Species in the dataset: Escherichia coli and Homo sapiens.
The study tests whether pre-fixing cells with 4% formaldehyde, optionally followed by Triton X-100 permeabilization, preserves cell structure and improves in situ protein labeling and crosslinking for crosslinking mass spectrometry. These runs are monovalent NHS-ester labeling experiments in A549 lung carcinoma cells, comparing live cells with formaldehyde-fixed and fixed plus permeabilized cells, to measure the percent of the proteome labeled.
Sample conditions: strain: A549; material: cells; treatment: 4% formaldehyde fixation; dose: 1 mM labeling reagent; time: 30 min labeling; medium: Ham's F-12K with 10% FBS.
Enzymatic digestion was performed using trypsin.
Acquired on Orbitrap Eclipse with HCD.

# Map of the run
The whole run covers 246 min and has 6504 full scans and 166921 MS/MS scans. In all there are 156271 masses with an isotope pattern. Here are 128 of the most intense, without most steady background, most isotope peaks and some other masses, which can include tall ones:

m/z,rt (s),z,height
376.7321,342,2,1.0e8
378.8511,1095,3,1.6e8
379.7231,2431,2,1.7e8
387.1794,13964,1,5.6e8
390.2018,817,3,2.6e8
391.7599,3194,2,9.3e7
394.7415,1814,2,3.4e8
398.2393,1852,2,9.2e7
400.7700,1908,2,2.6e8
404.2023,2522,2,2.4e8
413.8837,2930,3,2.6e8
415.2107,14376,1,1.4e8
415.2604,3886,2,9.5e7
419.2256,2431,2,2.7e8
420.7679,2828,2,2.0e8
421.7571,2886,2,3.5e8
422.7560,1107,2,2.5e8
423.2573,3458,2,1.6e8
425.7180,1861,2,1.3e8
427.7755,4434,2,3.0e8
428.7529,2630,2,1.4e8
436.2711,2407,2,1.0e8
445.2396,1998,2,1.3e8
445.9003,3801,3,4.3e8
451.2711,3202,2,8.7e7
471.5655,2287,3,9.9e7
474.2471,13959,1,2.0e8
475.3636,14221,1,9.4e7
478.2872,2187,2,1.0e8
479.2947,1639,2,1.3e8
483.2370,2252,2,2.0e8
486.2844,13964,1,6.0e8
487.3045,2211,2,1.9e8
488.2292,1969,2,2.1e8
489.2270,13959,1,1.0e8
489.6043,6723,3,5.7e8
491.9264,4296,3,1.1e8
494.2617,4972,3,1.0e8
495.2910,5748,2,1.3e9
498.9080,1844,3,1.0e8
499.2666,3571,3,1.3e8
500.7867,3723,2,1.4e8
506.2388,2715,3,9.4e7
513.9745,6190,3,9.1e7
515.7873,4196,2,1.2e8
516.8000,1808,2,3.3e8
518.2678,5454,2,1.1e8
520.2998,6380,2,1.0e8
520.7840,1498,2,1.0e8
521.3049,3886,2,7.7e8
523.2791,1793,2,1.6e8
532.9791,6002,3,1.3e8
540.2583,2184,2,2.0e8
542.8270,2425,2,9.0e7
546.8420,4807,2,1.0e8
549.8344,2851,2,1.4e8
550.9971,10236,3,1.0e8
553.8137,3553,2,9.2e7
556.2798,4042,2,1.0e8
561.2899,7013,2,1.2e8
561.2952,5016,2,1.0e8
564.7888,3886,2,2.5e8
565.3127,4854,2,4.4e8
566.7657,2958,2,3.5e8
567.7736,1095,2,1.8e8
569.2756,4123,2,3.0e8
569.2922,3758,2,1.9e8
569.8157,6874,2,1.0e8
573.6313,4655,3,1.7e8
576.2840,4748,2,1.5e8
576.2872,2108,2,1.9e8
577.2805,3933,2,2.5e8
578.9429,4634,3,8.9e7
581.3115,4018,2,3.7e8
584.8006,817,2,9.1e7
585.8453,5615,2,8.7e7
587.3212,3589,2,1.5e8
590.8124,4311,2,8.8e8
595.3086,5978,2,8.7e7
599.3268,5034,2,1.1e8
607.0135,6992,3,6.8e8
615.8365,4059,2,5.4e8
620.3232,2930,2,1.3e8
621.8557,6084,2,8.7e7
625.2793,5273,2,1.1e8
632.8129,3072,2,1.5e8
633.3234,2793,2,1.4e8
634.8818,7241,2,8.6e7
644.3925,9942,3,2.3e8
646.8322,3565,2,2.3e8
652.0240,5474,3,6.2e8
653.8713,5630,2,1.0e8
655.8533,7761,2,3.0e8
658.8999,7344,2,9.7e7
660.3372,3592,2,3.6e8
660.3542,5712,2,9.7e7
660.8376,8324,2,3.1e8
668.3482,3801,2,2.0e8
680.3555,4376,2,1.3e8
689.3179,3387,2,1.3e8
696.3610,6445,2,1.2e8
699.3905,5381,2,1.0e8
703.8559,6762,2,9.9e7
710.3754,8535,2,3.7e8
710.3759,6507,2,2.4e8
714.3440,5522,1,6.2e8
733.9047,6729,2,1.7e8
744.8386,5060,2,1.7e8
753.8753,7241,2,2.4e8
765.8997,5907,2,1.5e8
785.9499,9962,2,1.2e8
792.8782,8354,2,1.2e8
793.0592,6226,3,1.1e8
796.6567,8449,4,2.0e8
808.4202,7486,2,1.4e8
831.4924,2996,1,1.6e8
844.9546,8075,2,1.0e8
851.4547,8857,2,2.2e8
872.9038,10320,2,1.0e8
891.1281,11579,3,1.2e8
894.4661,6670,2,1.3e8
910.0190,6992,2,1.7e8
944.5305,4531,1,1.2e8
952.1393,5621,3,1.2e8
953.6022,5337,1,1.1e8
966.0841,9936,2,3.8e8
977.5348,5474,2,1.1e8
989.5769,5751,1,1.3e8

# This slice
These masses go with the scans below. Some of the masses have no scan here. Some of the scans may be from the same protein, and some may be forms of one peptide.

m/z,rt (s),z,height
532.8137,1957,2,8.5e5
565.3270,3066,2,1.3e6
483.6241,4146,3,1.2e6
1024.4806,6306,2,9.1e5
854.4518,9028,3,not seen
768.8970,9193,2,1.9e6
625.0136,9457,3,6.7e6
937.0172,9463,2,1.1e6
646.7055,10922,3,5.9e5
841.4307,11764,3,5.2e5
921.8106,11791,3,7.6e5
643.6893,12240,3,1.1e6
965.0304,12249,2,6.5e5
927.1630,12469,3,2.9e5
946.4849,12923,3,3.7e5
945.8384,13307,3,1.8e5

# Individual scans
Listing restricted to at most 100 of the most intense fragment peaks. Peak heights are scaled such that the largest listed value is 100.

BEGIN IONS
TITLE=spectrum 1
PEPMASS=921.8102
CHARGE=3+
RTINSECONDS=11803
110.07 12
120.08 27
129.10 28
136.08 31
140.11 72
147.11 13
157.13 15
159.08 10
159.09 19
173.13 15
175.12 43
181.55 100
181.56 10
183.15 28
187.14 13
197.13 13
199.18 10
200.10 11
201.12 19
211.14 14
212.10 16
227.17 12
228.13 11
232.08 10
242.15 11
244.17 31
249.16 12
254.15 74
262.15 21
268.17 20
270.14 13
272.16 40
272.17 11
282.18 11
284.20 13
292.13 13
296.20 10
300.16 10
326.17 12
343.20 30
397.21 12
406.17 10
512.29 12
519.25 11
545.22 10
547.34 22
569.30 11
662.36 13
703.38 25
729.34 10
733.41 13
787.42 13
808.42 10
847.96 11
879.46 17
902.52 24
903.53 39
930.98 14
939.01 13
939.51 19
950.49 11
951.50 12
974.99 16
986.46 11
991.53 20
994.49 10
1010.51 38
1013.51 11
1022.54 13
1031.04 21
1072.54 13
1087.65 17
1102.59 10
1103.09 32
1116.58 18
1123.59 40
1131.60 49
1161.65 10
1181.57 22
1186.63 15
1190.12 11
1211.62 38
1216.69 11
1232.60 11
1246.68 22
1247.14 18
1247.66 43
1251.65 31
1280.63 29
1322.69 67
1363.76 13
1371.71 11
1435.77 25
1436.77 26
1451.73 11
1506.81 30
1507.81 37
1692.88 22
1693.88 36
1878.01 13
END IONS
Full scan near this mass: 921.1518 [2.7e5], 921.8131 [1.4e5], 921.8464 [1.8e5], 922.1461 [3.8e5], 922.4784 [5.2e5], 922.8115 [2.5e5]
Fragment ions: {"175.12": "y1 +R", "547.34": "y4 +MLK", "733.41": "y6 +AD", "1010.51": "y8 +NY", "1123.59": "y9 +L", "1251.65": "y10 +Q", "1322.69": "y11 +A", "1435.77": "y12 +I", "1506.81": "y13 +A", "1692.88": "y14 +W", "939.01": "y15^2+ +K(prop)", "1102.59": "y18^2+ +PMV", "159.08": "b2 +AS", "272.16": "b3 +L", "343.20": "b4 +A", "254.15": "b3-H2O", "244.17": "a3", "512.29": "int. PMVK(prop)", "519.25": "int. QLNY", "136.08": "immonium Y", "159.09": "immonium W", "939.51": "y15^2+ iso1", "1436.77": "y12 iso1", "1507.81": "y13 iso1", "1693.88": "y14 iso1"}
Sequence: ASLAC(cam)GPMVK(prop)WAIAQLNYADMLKR (90%)

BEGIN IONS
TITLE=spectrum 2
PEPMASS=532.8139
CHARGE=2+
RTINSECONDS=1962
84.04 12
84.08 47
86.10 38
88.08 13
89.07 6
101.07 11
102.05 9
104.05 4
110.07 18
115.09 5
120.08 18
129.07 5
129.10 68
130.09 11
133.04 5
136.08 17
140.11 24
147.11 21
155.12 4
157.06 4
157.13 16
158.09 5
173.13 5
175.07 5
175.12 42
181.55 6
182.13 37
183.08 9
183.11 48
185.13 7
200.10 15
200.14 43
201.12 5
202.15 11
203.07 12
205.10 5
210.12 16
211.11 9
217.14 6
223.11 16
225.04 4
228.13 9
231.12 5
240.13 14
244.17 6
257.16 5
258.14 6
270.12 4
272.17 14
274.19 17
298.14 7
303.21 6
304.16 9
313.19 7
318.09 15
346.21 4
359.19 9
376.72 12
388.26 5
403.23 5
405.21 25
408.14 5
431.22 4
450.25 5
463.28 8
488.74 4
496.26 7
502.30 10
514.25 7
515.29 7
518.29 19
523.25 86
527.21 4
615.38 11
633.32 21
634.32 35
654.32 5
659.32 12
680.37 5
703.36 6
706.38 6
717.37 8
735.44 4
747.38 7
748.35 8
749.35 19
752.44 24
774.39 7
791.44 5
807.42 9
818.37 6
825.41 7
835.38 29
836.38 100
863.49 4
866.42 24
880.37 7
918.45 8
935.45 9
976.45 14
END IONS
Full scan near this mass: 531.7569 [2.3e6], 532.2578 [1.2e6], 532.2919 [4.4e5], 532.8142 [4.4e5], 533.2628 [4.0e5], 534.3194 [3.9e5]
Fragment ions: {"175.12": "y1 +R", "274.19": "y2 +V", "403.23": "y3 +E", "502.30": "y4 +V", "615.38": "y5 +L", "752.44": "y6 +H", "376.72": "y6^2+", "313.19": "b2 +K(prop)Q", "450.25": "b3 +H", "791.44": "b6 +LVE", "158.09": "y1-NH3", "257.16": "y2-NH3", "157.13": "a1", "84.04": "immonium E-H2O", "86.10": "immonium L/I", "101.07": "immonium Q", "102.05": "immonium E", "110.07": "immonium H"}
Sequence: K(prop)QHLVEVR (65%); something else (35%)

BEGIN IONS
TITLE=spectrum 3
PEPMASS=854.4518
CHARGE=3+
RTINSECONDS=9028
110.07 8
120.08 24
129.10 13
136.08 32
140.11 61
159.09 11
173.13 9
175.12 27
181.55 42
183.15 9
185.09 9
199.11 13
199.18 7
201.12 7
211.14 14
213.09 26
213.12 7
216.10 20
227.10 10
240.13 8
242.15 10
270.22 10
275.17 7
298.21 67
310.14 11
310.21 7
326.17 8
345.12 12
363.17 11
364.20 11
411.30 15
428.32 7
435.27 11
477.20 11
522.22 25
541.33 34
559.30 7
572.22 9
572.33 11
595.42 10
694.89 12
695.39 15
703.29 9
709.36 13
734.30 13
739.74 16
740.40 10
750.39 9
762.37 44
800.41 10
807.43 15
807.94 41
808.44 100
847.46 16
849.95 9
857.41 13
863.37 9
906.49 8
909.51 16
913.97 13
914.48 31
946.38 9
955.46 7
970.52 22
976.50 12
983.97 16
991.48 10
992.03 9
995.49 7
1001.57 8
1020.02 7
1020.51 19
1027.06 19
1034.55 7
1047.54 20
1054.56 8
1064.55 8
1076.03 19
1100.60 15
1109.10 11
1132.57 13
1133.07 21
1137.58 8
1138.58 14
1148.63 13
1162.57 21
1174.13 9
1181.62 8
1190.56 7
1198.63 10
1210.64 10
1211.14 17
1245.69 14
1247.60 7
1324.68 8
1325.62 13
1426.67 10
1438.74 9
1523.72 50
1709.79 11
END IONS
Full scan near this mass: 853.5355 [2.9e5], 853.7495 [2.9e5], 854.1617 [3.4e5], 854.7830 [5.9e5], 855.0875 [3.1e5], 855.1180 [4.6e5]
Fragment ions: {"175.12": "y1 +R", "435.27": "y3 +FL", "572.33": "y4 +H", "847.46": "y6 +FQ", "976.50": "y7 +E", "1047.54": "y8 +A", "1162.57": "y9 +D", "1325.62": "y10 +Y", "1426.67": "y11 +T", "1523.72": "y12 +P", "762.37": "y12^2+", "1709.79": "y14 +GE", "955.46": "y16^2+ +TV", "983.97": "y17^2+ +G", "1076.03": "y18^2+ +K(prop)", "1132.57": "y19^2+ +L", "298.21": "b2 +IK(prop)", "411.30": "b3 +L", "595.42": "b4 +K(prop)", "1137.58": "b19^2+", "270.22": "a2", "477.20": "int. PTYD", "110.07": "immonium H", "120.08": "immonium F", "136.08": "immonium Y", "1133.07": "y19^2+ iso1"}
Sequence: IK(prop)LK(prop)GTVGEPTYDAEFQHFLR (90%)

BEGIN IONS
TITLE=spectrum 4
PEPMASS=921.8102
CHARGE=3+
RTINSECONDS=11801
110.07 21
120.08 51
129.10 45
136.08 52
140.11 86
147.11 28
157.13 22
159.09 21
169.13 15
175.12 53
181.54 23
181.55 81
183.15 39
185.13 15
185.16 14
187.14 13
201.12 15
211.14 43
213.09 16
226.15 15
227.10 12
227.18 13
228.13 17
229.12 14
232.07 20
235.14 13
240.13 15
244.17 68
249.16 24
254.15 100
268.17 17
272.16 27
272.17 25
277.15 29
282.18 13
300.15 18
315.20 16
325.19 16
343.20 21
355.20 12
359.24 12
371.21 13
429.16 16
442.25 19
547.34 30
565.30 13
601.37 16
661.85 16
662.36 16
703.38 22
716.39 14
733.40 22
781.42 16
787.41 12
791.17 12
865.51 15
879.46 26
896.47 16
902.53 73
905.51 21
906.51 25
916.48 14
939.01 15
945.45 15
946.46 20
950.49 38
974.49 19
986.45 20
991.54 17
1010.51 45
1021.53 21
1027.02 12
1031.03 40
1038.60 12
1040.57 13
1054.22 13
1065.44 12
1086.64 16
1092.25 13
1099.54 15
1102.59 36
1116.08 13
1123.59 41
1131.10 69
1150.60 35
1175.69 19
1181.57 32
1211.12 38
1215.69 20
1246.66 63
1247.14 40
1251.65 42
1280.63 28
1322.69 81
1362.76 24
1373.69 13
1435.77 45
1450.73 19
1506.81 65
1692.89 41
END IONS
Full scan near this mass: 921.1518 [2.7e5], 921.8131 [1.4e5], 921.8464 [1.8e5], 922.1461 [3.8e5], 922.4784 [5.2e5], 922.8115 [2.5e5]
Same precursor as scan 1 and at about the same time. Shared peaks include that scan's y9, y10, y11, y12, y13, y14, y15^2+ and y18^2+.
Fragment ions: {"175.12": "y1 +R", "547.34": "y4 +MLK", "662.36": "y5 +D", "733.40": "y6 +A", "896.47": "y7 +Y", "1010.51": "y8 +N", "1123.59": "y9 +L", "1251.65": "y10 +Q", "1322.69": "y11 +A", "661.85": "y11^2+", "1435.77": "y12 +I", "1506.81": "y13 +A", "1692.89": "y14 +W", "939.01": "y15^2+ +K(prop)", "1102.59": "y18^2+ +PMV", "1131.10": "y19^2+ +G", "1211.12": "y20^2+ +C(cam)", "272.16": "b3 +ASL", "343.20": "b4 +A", "254.15": "b3-H2O", "325.19": "b4-H2O", "244.17": "a3", "315.20": "a4", "371.21": "int. WAI", "442.25": "int. K(prop)WA", "136.08": "immonium Y", "159.09": "immonium W"}
Sequence: ASLAC(cam)GPMVK(prop)WAIAQLNYADMLKR (90%)

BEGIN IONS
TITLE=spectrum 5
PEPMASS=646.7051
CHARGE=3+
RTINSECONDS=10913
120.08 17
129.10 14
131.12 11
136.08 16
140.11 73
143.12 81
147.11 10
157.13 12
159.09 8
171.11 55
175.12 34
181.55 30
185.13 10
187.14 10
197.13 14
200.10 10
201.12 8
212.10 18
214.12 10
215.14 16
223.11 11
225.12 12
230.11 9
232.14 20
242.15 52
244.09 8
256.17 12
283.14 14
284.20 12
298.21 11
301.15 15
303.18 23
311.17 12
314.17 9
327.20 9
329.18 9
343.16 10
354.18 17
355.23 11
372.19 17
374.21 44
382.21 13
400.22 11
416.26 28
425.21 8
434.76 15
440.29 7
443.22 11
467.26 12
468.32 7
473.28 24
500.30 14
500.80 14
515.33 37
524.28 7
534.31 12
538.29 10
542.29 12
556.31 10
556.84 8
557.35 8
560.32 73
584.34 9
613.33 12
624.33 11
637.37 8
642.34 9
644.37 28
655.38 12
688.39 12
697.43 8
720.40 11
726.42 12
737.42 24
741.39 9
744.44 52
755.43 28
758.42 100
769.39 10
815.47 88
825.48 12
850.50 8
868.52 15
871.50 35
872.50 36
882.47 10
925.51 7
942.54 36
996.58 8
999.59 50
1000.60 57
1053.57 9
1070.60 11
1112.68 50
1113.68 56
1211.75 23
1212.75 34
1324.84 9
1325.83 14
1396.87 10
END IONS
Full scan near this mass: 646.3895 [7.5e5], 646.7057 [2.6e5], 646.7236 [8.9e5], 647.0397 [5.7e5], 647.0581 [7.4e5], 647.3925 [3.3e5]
Fragment ions: {"175.12": "y1 +R", "232.14": "y2 +G", "416.26": "y3 +K(prop)", "515.33": "y4 +V", "644.37": "y5 +E", "758.42": "y6 +N", "871.50": "y7 +L", "942.54": "y8 +A", "1070.60": "y9 +Q", "242.15": "b2 +QL", "642.34": "b5 +EK(prop)S", "755.43": "b6 +L", "868.52": "b7 +L", "434.76": "b7^2+", "996.58": "b8 +Q", "534.31": "b9^2+ +A", "741.39": "y6-NH3", "925.51": "y8-NH3", "1053.57": "y9-NH3", "225.12": "b2-NH3", "538.29": "b4-NH3", "624.33": "b5-H2O", "737.42": "b6-H2O", "850.50": "b7-H2O", "343.16": "int. NEV", "355.23": "int. LLQ", "872.50": "y7 iso1"}
Sequence: QLEK(prop)SLLQALNEVK(prop)GR (85%); something else (15%)

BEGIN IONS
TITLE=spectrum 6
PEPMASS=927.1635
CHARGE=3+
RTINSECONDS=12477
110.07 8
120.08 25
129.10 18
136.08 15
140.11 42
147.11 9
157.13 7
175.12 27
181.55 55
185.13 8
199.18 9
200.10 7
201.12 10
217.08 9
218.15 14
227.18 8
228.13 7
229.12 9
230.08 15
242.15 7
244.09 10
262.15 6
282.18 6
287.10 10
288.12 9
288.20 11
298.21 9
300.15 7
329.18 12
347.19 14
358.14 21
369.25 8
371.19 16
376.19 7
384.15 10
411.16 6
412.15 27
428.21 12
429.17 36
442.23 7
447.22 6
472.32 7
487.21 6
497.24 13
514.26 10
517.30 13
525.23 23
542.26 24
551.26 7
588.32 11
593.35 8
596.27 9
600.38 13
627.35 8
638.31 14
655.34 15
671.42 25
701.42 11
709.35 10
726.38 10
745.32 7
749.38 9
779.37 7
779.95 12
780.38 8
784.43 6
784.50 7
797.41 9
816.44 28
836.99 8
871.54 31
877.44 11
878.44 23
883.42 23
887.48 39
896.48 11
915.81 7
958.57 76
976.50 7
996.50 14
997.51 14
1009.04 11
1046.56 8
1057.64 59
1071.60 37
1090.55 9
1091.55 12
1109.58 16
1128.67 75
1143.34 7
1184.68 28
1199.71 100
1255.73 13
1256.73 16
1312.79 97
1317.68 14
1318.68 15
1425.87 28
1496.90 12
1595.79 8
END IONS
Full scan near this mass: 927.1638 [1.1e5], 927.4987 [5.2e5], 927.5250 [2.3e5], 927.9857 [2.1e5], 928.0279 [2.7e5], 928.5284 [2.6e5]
Fragment ions: {"147.11": "y1 +K", "218.15": "y2 +A", "347.19": "y3 +E", "517.30": "y5 +AV", "701.42": "y7 +LA", "816.44": "y8 +D", "887.48": "y9 +A", "1071.60": "y10 +K(prop)", "1184.68": "y11 +I", "1255.73": "y12 +A", "883.42": "b7", "996.50": "b8 +L", "1109.58": "b9 +I", "1595.79": "b14", "129.10": "y1-H2O", "201.12": "y2-NH3", "329.18": "y3-H2O", "136.08": "immonium Y", "997.51": "b8 iso1", "1256.73": "y12 iso1"}
Sequence: YKEEYAVLISEAQAIK(prop)ADLAAVEAK (90%)

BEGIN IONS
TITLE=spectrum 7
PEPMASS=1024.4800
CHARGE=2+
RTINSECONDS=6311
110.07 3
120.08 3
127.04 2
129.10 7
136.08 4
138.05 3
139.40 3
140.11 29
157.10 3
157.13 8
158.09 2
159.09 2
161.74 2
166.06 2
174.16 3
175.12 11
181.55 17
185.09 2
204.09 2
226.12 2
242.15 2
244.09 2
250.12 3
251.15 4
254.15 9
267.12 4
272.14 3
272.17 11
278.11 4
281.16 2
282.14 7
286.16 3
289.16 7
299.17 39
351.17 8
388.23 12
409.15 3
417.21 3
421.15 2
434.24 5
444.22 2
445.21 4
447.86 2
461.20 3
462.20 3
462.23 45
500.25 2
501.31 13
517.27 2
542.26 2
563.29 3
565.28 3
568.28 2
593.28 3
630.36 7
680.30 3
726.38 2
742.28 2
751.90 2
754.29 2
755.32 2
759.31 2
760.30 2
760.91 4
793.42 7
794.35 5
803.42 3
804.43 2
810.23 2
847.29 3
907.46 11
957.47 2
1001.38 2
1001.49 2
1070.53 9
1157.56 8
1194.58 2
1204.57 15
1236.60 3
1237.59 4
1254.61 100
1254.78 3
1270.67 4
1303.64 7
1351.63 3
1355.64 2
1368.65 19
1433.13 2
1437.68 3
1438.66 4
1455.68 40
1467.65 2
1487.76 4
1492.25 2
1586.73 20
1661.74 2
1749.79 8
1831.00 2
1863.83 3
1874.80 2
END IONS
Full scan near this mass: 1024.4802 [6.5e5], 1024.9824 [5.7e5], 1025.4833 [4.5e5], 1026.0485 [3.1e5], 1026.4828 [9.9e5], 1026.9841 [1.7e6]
Fragment ions: {"175.12": "y1 +R", "289.16": "y2 +N", "388.23": "y3 +V", "501.31": "y4 +I", "630.36": "y5 +E", "793.42": "y6 +Y", "907.46": "y7 +N", "1070.53": "y8 +Y", "1157.56": "y9 +S", "1254.61": "y10 +P", "1368.65": "y11 +N", "1455.68": "y12 +S", "1586.73": "y13 +M", "1749.79": "y14 +Y", "1863.83": "y15 +N", "299.17": "b2 +K(prop)N", "462.23": "b3 +Y", "593.28": "b4 +M", "680.30": "b5 +S", "794.35": "b6 +N", "158.09": "y1-NH3", "272.14": "y2-NH3", "1236.60": "y10-H2O", "1237.59": "y10-NH3", "1351.63": "y11-NH3", "1437.68": "y12-H2O", "1438.66": "y12-NH3", "281.16": "b2-H2O", "282.14": "b2-NH3", "444.22": "b3-H2O", "445.21": "b3-NH3", "157.13": "a1", "434.24": "a3", "157.10": "int. PS-CO", "185.09": "int. PS", "250.12": "int. NY-CO", "278.11": "int. NY", "409.15": "int. NYM", "462.20": "int. NPSY", "136.08": "immonium Y"}
Sequence: K(prop)NYMSNPSYNYEIVNR (90%)

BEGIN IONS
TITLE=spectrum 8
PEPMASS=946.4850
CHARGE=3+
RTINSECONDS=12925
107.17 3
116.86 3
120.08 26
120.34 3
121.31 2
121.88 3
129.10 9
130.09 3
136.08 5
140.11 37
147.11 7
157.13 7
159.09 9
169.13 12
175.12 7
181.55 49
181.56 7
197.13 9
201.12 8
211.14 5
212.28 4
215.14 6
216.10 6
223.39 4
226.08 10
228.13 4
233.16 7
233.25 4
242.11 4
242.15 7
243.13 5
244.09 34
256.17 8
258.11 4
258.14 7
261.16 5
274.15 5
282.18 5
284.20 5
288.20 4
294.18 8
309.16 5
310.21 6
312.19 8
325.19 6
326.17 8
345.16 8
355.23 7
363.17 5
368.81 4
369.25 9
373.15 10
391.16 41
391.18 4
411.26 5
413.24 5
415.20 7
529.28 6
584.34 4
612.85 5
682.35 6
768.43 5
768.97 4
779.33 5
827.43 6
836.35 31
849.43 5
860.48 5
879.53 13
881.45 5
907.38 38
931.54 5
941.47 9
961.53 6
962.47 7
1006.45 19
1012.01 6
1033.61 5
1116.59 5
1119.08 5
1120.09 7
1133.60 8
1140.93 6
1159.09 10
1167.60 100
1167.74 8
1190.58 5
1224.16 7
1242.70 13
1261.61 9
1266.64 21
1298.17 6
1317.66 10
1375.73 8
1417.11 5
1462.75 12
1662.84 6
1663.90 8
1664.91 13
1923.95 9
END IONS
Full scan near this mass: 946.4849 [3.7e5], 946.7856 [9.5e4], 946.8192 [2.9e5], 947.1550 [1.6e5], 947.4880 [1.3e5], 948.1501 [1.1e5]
Fragment ions: {"147.11": "y1 +K", "931.54": "y7", "1133.60": "y9 +SD", "1375.73": "y11 +EI", "1662.84": "y14 +SAE", "1923.95": "y16 +NF", "962.47": "y16^2+", "1012.01": "y17^2+ +V", "1119.08": "y19^2+ +TI", "1167.60": "y20^2+ +P", "1224.16": "y21^2+ +I", "244.09": "b2 +EN", "391.16": "b3 +F", "129.10": "y1-H2O", "130.09": "y1-NH3", "1159.09": "y20-NH3^2+", "226.08": "b2-H2O", "373.15": "b3-H2O", "216.10": "a2", "363.17": "a3", "294.18": "int. IPT-H2O", "312.19": "int. IPT", "411.26": "int. PTIV", "120.08": "immonium F"}
Sequence: ENFIPTIVNFSAEEISDAIREK(prop)MK (30%); something else (70%)

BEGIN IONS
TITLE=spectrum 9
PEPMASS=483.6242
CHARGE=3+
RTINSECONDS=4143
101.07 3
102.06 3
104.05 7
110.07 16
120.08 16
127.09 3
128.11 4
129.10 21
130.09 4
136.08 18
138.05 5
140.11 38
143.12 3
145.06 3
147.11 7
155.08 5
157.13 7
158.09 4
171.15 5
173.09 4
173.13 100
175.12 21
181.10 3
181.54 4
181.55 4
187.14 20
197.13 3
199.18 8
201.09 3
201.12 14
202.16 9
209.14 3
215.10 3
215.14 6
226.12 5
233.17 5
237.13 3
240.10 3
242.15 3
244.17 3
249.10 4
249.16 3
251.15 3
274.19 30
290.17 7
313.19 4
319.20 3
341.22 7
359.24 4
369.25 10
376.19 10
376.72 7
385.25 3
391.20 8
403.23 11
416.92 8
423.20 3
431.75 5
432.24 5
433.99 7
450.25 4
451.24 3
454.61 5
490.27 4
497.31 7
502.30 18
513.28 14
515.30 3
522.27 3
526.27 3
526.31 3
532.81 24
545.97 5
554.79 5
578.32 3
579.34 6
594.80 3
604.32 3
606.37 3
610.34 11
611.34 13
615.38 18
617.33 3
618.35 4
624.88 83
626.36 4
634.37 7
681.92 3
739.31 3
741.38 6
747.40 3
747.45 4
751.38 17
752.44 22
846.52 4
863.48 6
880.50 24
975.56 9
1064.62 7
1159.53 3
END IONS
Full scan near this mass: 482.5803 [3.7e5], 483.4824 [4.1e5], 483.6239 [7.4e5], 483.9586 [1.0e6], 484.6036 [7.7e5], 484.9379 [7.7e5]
Fragment ions: {"175.12": "y1 +R", "274.19": "y2 +V", "403.23": "y3 +E", "502.30": "y4 +V", "615.38": "y5 +L", "752.44": "y6 +H", "376.72": "y6^2+", "880.50": "y7 +Q", "1064.62": "y8 +K(prop)", "532.81": "y8^2+", "624.88": "y9^2+ +K(prop)", "416.92": "y9^3+", "454.61": "y10^3+ +I", "201.12": "b2 +SI", "385.25": "b3 +K(prop)", "158.09": "y1-NH3", "863.48": "y7-NH3", "431.75": "y7-H2O^2+", "432.24": "y7-NH3^2+", "579.34": "b9-H2O^2+", "173.13": "a2", "251.15": "int. HL", "313.19": "int. K(prop)Q", "369.25": "int. K(prop)K(prop)", "450.25": "int. K(prop)QH", "497.31": "int. K(prop)K(prop)Q", "634.37": "int. K(prop)K(prop)QH", "101.07": "immonium Q", "102.06": "immonium E", "110.07": "immonium H"}
Sequence: SIK(prop)K(prop)QHLVEVR (90%)

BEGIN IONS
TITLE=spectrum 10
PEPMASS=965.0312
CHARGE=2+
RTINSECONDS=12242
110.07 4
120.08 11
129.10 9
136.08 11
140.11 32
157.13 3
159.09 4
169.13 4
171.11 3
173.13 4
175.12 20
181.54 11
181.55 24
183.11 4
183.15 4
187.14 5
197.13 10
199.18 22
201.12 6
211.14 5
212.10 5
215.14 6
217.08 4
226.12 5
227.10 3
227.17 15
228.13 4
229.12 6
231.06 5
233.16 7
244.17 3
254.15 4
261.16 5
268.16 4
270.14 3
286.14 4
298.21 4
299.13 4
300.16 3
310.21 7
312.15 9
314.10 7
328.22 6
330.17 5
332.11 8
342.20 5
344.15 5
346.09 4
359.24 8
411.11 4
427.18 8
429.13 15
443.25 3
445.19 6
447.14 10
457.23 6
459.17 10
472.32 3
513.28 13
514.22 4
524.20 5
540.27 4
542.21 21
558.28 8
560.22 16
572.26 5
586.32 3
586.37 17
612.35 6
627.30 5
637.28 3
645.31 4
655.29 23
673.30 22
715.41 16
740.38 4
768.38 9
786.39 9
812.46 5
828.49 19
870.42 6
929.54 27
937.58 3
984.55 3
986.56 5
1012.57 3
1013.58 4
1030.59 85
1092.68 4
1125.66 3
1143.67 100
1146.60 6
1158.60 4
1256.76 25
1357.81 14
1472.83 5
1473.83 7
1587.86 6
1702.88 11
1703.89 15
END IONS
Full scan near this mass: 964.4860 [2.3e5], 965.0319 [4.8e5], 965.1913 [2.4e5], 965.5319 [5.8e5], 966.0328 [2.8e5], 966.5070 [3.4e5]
Fragment ions: {"175.12": "y1 +R", "359.24": "y2 +K(prop)", "472.32": "y3 +L", "586.37": "y4 +N", "715.41": "y5 +E", "828.49": "y6 +L", "929.54": "y7 +T", "1030.59": "y8 +T", "1143.67": "y9 +I", "1256.76": "y10 +I", "1357.81": "y11 +T", "1472.83": "y12 +D", "1587.86": "y13 +D", "1702.88": "y14 +D", "227.17": "b2 +IL", "342.20": "b3 +D", "457.23": "b4 +D", "572.26": "b5 +D", "673.30": "b6 +T", "786.39": "b7 +I", "1012.57": "y8-H2O", "1125.66": "y9-H2O", "655.29": "b6-H2O", "768.38": "b7-H2O", "199.18": "a2", "645.31": "a6", "187.14": "int. TI-CO", "197.13": "int. TI-H2O", "201.12": "int. LD-CO", "215.14": "int. TI", "217.08": "int. DT", "228.13": "int. NL", "229.12": "int. LD", "231.06": "int. DD", "298.21": "int. LK(prop)", "310.21": "int. TII-H2O", "312.15": "int. DTI-H2O", "314.10": "int. DDT-H2O", "328.22": "int. TII", "330.17": "int. DTI", "332.11": "int. DDT", "344.15": "int. LDD", "346.09": "int. DDD", "443.25": "int. DTII", "445.19": "int. DDTI", "447.14": "int. DDDT", "459.17": "int. LDDD", "1013.58": "y8-H2O iso1", "1473.83": "y12 iso1", "1703.89": "y14 iso1"}
Sequence: ILDDDTIITTLENLK(prop)R (90%)

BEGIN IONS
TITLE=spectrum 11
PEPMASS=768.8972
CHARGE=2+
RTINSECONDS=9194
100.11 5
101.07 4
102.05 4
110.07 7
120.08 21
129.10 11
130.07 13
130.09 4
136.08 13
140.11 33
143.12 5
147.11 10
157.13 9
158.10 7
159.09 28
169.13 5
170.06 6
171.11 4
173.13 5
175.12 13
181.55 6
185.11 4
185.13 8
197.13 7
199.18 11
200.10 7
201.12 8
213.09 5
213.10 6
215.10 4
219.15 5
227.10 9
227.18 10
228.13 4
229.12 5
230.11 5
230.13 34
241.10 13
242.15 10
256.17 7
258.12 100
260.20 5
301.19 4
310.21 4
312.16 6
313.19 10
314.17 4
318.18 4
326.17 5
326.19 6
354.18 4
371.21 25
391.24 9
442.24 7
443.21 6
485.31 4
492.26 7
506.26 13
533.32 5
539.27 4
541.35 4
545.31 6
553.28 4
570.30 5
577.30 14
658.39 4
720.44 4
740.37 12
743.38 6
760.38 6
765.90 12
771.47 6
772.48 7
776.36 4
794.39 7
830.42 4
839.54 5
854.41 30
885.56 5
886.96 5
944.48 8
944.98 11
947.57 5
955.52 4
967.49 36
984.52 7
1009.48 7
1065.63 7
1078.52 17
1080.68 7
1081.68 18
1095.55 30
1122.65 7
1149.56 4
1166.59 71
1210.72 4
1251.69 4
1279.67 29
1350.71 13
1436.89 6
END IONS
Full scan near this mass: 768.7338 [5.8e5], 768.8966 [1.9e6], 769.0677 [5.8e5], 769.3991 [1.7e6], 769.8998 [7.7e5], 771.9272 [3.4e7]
Fragment ions: {"147.11": "y1 +K", "260.20": "y2 +L", "391.24": "y3 +M", "506.26": "y4 +D", "577.30": "y5 +A", "740.37": "y6 +Y", "854.41": "y7 +N", "967.49": "y8 +L", "1095.55": "y9 +Q", "1166.59": "y10 +A", "1279.67": "y11 +I", "1350.71": "y12 +A", "258.12": "b2 +WA", "371.21": "b3 +I", "442.24": "b4 +A", "570.30": "b5 +Q", "129.10": "y1-H2O", "130.09": "y1-NH3", "1078.52": "y9-NH3", "539.27": "y9-H2O^2+", "1149.56": "y10-NH3", "553.28": "b5-NH3", "230.13": "a2", "760.38": "precursor-NH3^2+", "157.13": "int. AI-CO", "185.13": "int. AI", "200.10": "int. AQ", "228.13": "int. LN", "242.15": "int. QL", "256.17": "int. AIA", "313.19": "int. IAQ", "101.07": "immonium Q", "136.08": "immonium Y", "159.09": "immonium W"}
Sequence: WAIAQLNYADMLK (99%)

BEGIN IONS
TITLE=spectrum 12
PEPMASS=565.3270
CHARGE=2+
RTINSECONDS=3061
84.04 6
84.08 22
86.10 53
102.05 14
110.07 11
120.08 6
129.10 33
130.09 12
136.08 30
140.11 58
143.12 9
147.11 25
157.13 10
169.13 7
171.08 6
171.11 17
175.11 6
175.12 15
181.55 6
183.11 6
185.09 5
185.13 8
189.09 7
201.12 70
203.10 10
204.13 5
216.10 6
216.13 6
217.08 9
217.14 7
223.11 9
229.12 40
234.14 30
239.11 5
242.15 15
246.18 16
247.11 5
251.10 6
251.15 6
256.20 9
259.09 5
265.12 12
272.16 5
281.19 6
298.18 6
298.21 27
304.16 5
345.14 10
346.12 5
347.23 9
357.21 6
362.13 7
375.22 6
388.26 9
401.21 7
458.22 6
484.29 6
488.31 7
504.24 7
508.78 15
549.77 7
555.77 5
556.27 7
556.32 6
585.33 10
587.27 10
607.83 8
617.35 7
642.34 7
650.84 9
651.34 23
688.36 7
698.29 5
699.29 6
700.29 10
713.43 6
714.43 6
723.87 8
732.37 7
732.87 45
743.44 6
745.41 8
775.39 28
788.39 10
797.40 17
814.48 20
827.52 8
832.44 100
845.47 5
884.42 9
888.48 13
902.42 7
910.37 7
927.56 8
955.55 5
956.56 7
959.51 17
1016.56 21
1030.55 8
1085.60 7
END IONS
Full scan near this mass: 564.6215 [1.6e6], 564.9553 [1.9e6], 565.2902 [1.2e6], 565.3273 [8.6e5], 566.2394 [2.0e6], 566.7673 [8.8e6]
Fragment ions: {"147.11": "y1 +K", "246.18": "y2 +V", "375.22": "y3 +E", "488.31": "y4 +L", "617.35": "y5 +E", "745.41": "y6 +Q", "832.44": "y7 +S", "1016.56": "y8 +K(prop)", "508.78": "y8^2+", "298.21": "b2 +IK(prop)", "642.34": "b5 +SQE", "129.10": "y1-H2O", "130.09": "y1-NH3", "357.21": "y3-H2O", "281.19": "b2-NH3", "556.32": "precursor-H2O^2+", "345.14": "int. SQE", "458.22": "int. SQEL", "84.04": "immonium E-H2O", "84.08": "immonium K-NH3", "86.10": "immonium L/I", "102.05": "immonium E"}
Sequence: IK(prop)SQELEVK (90%)

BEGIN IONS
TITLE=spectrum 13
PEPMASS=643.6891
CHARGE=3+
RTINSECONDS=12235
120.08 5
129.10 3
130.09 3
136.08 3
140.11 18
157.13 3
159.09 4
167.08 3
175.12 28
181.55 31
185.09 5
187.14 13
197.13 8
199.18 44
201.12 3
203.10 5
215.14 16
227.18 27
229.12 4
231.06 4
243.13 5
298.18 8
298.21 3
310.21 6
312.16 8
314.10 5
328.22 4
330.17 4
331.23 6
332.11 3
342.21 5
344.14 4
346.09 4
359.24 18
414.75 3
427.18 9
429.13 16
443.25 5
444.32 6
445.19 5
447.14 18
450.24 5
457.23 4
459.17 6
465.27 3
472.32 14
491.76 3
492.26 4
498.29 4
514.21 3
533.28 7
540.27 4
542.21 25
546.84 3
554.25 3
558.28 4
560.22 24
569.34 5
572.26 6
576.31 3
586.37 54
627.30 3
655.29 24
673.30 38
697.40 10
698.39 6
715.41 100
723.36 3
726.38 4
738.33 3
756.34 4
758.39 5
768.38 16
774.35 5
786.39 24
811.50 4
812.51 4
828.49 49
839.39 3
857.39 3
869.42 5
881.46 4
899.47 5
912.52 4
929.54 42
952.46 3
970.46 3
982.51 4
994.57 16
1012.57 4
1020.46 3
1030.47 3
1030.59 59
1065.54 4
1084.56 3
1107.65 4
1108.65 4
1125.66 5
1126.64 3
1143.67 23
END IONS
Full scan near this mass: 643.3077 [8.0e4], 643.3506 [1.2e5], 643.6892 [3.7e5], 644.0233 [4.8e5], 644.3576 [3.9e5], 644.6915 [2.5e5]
The same neutral mass as scan 10, at another charge and at about the same time. The peaks in common include scan 10's y2, y3, y4, y5, y6, y7, y8 and y9.
Fragment ions: {"175.12": "y1 +R", "359.24": "y2 +K(prop)", "472.32": "y3 +L", "586.37": "y4 +N", "715.41": "y5 +E", "828.49": "y6 +L", "414.75": "y6^2+", "929.54": "y7 +T", "465.27": "y7^2+", "1030.59": "y8 +T", "1143.67": "y9 +I", "227.18": "b2 +IL", "457.23": "b4 +DD", "572.26": "b5 +D", "673.30": "b6 +T", "786.39": "b7 +I", "899.47": "b8 +I", "342.21": "y2-NH3", "569.34": "y4-NH3", "697.40": "y5-H2O", "698.39": "y5-NH3", "912.52": "y7-NH3", "1012.57": "y8-H2O", "1125.66": "y9-H2O", "1126.64": "y9-NH3", "554.25": "b5-H2O", "655.29": "b6-H2O", "768.38": "b7-H2O", "881.46": "b8-H2O", "982.51": "b9-H2O", "199.18": "a2", "758.39": "a7", "185.09": "int. TT-H2O", "187.14": "int. TI-CO", "197.13": "int. TI-H2O", "201.12": "int. LD-CO", "203.10": "int. TT", "215.14": "int. TI", "229.12": "int. LD", "231.06": "int. DD", "243.13": "int. LE", "298.21": "int. LK(prop)", "310.21": "int. TII-H2O", "312.16": "int. DTI-H2O", "314.10": "int. DDT-H2O", "328.22": "int. TII", "330.17": "int. DTI", "332.11": "int. DDT", "344.14": "int. LDD", "346.09": "int. DDD", "443.25": "int. DTII", "445.19": "int. DDTI", "447.14": "int. DDDT", "459.17": "int. LDDD"}
Sequence: ILDDDTIITTLENLK(prop)R (90%)

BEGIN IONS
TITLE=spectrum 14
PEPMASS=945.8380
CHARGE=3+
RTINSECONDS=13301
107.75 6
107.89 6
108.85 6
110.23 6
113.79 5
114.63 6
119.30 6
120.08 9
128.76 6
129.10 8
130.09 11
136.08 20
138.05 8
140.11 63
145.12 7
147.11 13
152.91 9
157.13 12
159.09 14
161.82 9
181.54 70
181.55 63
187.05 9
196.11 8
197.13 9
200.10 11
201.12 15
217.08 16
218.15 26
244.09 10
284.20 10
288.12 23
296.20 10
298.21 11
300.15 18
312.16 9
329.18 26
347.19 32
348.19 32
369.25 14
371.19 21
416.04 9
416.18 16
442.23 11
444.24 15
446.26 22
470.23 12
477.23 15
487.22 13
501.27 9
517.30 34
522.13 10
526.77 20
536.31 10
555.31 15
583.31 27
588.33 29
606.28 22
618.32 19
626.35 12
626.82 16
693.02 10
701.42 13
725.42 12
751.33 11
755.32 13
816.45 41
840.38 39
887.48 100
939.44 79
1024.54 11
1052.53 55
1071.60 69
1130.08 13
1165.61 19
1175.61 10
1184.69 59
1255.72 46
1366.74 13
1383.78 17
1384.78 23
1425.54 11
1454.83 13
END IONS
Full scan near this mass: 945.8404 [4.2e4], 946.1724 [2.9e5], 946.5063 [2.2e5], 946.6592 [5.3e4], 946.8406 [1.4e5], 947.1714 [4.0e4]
Against scan 6, this peptide measures about 56.02 Da heavier. Recurring here: that scan's y3, y5, y7, y8, y9, y10, y11 and y12. Shifted by that mass: that scan's b7 to 939.44, b8 to 1052.53, b9 to 1165.61.
Fragment ions: {"147.11": "y1 +K", "218.15": "y2 +A", "347.19": "y3 +E", "446.26": "y4 +V", "517.30": "y5 +A", "588.33": "y6 +A", "701.42": "y7 +L", "816.45": "y8 +D", "887.48": "y9 +A", "444.24": "y9^2+", "1071.60": "y10 +K(prop)", "536.31": "y10^2+", "1184.69": "y11 +I", "1255.72": "y12 +A", "1383.78": "y13 +Q", "1454.83": "y14 +A", "348.19": "b2 +YK(prop)", "477.23": "b3 +E", "606.28": "b4 +E", "840.38": "b6 +YA", "939.44": "b7 +V", "470.23": "b7^2+", "1052.53": "b8 +L", "526.77": "b8^2+", "1165.61": "b9 +I", "583.31": "b9^2+", "626.82": "b10^2+ +S", "129.10": "y1-H2O", "130.09": "y1-NH3", "201.12": "y2-NH3", "329.18": "y3-H2O", "751.33": "b5-H2O", "1024.54": "a8", "200.10": "int. AQ", "217.08": "int. SE", "284.20": "int. AVL", "288.12": "int. SEA", "298.21": "int. IK(prop)", "300.15": "int. ADL", "369.25": "int. AIK(prop)", "371.19": "int. K(prop)AD", "416.18": "int. SEAQ", "136.08": "immonium Y", "1384.78": "y13 iso1"}
Sequence: YK(prop)EEYAVLISEAQAIK(prop)ADLAAVEAK (85%); something else (15%)

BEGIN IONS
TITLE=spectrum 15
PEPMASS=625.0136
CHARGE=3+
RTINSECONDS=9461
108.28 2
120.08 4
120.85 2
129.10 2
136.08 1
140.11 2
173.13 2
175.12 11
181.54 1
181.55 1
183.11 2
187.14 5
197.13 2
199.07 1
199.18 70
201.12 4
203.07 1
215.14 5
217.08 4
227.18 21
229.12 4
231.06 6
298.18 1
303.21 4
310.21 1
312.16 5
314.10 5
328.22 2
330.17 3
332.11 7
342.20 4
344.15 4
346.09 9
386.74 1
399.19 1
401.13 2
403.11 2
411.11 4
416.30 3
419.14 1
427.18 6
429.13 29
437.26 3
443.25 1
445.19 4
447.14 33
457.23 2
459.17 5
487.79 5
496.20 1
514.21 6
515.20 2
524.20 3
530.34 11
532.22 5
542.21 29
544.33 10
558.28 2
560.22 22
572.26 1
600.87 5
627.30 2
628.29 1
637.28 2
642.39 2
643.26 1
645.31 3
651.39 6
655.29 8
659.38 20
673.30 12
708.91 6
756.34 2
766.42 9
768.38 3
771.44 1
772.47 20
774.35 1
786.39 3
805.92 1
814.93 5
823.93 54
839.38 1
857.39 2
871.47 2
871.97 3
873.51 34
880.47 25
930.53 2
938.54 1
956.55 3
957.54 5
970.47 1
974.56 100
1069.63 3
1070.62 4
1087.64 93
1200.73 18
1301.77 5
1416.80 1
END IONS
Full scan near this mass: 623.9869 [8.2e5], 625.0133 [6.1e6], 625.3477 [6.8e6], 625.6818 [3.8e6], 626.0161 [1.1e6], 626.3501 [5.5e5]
Against scan 13, the neutral mass is about 56.03 Da lighter. Shared peaks include that scan's b2, b4, b5, b6, b7 and y1. Shifted by that mass: that scan's y2 to 303.21, y3 to 416.30, y4 to 530.34, y5 to 659.38, y6 to 772.47.
Fragment ions: {"175.12": "y1 +R", "303.21": "y2 +K", "416.30": "y3 +L", "530.34": "y4 +N", "659.38": "y5 +E", "772.47": "y6 +L", "386.74": "y6^2+", "873.51": "y7 +T", "437.26": "y7^2+", "974.56": "y8 +T", "487.79": "y8^2+", "1087.64": "y9 +I", "544.33": "y9^2+", "1200.73": "y10 +I", "600.87": "y10^2+", "1301.77": "y11 +T", "651.39": "y11^2+", "1416.80": "y12 +D", "708.91": "y12^2+", "766.42": "y13^2+ +D", "823.93": "y14^2+ +D", "880.47": "y15^2+ +L", "227.18": "b2 +IL", "342.20": "b3 +D", "457.23": "b4 +D", "572.26": "b5 +D", "673.30": "b6 +T", "786.39": "b7 +I", "956.55": "y8-H2O", "957.54": "y8-NH3", "1069.63": "y9-H2O", "1070.62": "y9-NH3", "642.39": "y11-H2O^2+", "814.93": "y14-H2O^2+", "871.47": "y15-H2O^2+", "871.97": "y15-NH3^2+", "655.29": "b6-H2O", "768.38": "b7-H2O", "199.18": "a2", "645.31": "a6", "187.14": "int. TI-CO", "197.13": "int. TI-H2O", "199.07": "int. DT-H2O", "201.12": "int. LD-CO", "203.07": "int. DD-CO", "215.14": "int. TI", "217.08": "int. DT", "229.12": "int. LD", "231.06": "int. DD", "310.21": "int. TII-H2O", "312.16": "int. DTI-H2O", "314.10": "int. DDT-H2O", "328.22": "int. TII", "330.17": "int. DTI", "332.11": "int. DDT", "344.15": "int. LDD", "346.09": "int. DDD", "443.25": "int. DTII", "445.19": "int. DDTI", "447.14": "int. DDDT", "459.17": "int. LDDD"}
Sequence: ILDDDTIITTLENLKR (99%)

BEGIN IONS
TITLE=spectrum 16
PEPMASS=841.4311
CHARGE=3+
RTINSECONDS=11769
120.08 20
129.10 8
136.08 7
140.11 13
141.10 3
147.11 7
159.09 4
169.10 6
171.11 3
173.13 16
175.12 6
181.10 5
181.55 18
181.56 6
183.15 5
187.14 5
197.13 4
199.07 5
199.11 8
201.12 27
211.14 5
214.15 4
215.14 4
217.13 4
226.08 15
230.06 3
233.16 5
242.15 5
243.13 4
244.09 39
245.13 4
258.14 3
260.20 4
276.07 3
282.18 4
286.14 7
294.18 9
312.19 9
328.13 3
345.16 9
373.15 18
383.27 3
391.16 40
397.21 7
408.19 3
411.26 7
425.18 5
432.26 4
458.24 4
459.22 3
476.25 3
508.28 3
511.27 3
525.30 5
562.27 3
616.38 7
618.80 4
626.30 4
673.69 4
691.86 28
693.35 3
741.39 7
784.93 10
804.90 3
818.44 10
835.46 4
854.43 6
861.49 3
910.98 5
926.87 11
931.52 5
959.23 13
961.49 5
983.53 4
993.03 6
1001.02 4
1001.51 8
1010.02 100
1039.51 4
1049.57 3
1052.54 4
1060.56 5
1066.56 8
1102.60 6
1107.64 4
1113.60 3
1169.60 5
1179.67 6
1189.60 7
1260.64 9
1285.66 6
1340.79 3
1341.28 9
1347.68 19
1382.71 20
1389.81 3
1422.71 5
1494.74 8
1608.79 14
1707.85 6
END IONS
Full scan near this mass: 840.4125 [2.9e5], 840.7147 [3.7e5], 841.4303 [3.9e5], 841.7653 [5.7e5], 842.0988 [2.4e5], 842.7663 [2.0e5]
Fragment ions: {"147.11": "y1 +K", "432.26": "y3 +RE", "616.38": "y5 +AI", "818.44": "y7 +SD", "931.52": "y8 +I", "1060.56": "y9 +E", "1189.60": "y10 +E", "1260.64": "y11 +A", "1347.68": "y12 +S", "1494.74": "y13 +F", "1608.79": "y14 +N", "804.90": "y14^2+", "1707.85": "y15 +V", "854.43": "y15^2+", "910.98": "y16^2+ +I", "961.49": "y17^2+ +T", "1010.02": "y18^2+ +P", "1066.56": "y19^2+ +I", "244.09": "b2 +EN", "391.16": "b3 +F", "129.10": "y1-H2O", "258.14": "y2-H2O", "1001.02": "y18-H2O^2+", "1001.51": "y18-NH3^2+", "226.08": "b2-H2O", "373.15": "b3-H2O", "171.11": "int. PT-CO", "173.13": "int. IS-CO", "181.10": "int. PT-H2O", "183.15": "int. IP-CO", "187.14": "int. TI-CO", "197.13": "int. TI-H2O", "199.11": "int. PT", "201.12": "int. IS", "211.14": "int. IP", "215.14": "int. TI", "243.13": "int. EI", "294.18": "int. IPT-H2O", "312.19": "int. IPT", "411.26": "int. PTIV", "525.30": "int. PTIVN", "120.08": "immonium F"}
Sequence: ENFIPTIVNFSAEEISDAIREK (99%)

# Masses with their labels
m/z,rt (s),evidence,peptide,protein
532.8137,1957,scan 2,K(prop)QHLVEVR (uncertain),"DYNC1H1, if the peptide is right"
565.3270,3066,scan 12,IK(prop)SQELEVK,DYNC1H1
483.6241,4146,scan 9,SIK(prop)K(prop)QHLVEVR,DYNC1H1
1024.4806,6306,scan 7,K(prop)NYMSNPSYNYEIVNR,DYNC1H1
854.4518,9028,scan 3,IK(prop)LK(prop)GTVGEPTYDAEFQHFLR,DYNC1H1
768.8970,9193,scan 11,WAIAQLNYADMLK,DYNC1H1
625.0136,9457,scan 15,ILDDDTIITTLENLKR,DYNC1H1
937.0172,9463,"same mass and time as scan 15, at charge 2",ILDDDTIITTLENLKR,DYNC1H1
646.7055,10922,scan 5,QLEK(prop)SLLQALNEVK(prop)GR,DYNC1H1
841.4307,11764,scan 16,ENFIPTIVNFSAEEISDAIREK,DYNC1H1
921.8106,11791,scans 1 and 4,ASLAC(cam)GPMVK(prop)WAIAQLNYADMLKR,DYNC1H1
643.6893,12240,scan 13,ILDDDTIITTLENLK(prop)R,DYNC1H1
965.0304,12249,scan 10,ILDDDTIITTLENLK(prop)R,DYNC1H1
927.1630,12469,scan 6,YKEEYAVLISEAQAIK(prop)ADLAAVEAK,DYNC1H1
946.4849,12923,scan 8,ENFIPTIVNFSAEEISDAIREK(prop)MK (only a guess),"DYNC1H1, if the peptide is right"
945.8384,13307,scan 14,YK(prop)EEYAVLISEAQAIK(prop)ADLAAVEAK,DYNC1H1

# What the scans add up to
- Scans 1, 3, 4, 5, 6, 7, 9, 10, 11, 12, 13, 14, 15 and 16: 10 peptides of Cytoplasmic dynein 1 heavy chain 1 (DYNC1H1, Q14204). These scans cover residues 3224-3232, 3298-3308, 3345-3366, 3369-3408, 3447-3471, 3744-3775 and 3890-3910 of its 4646 residues. Scans 2 and 8 may belong here too.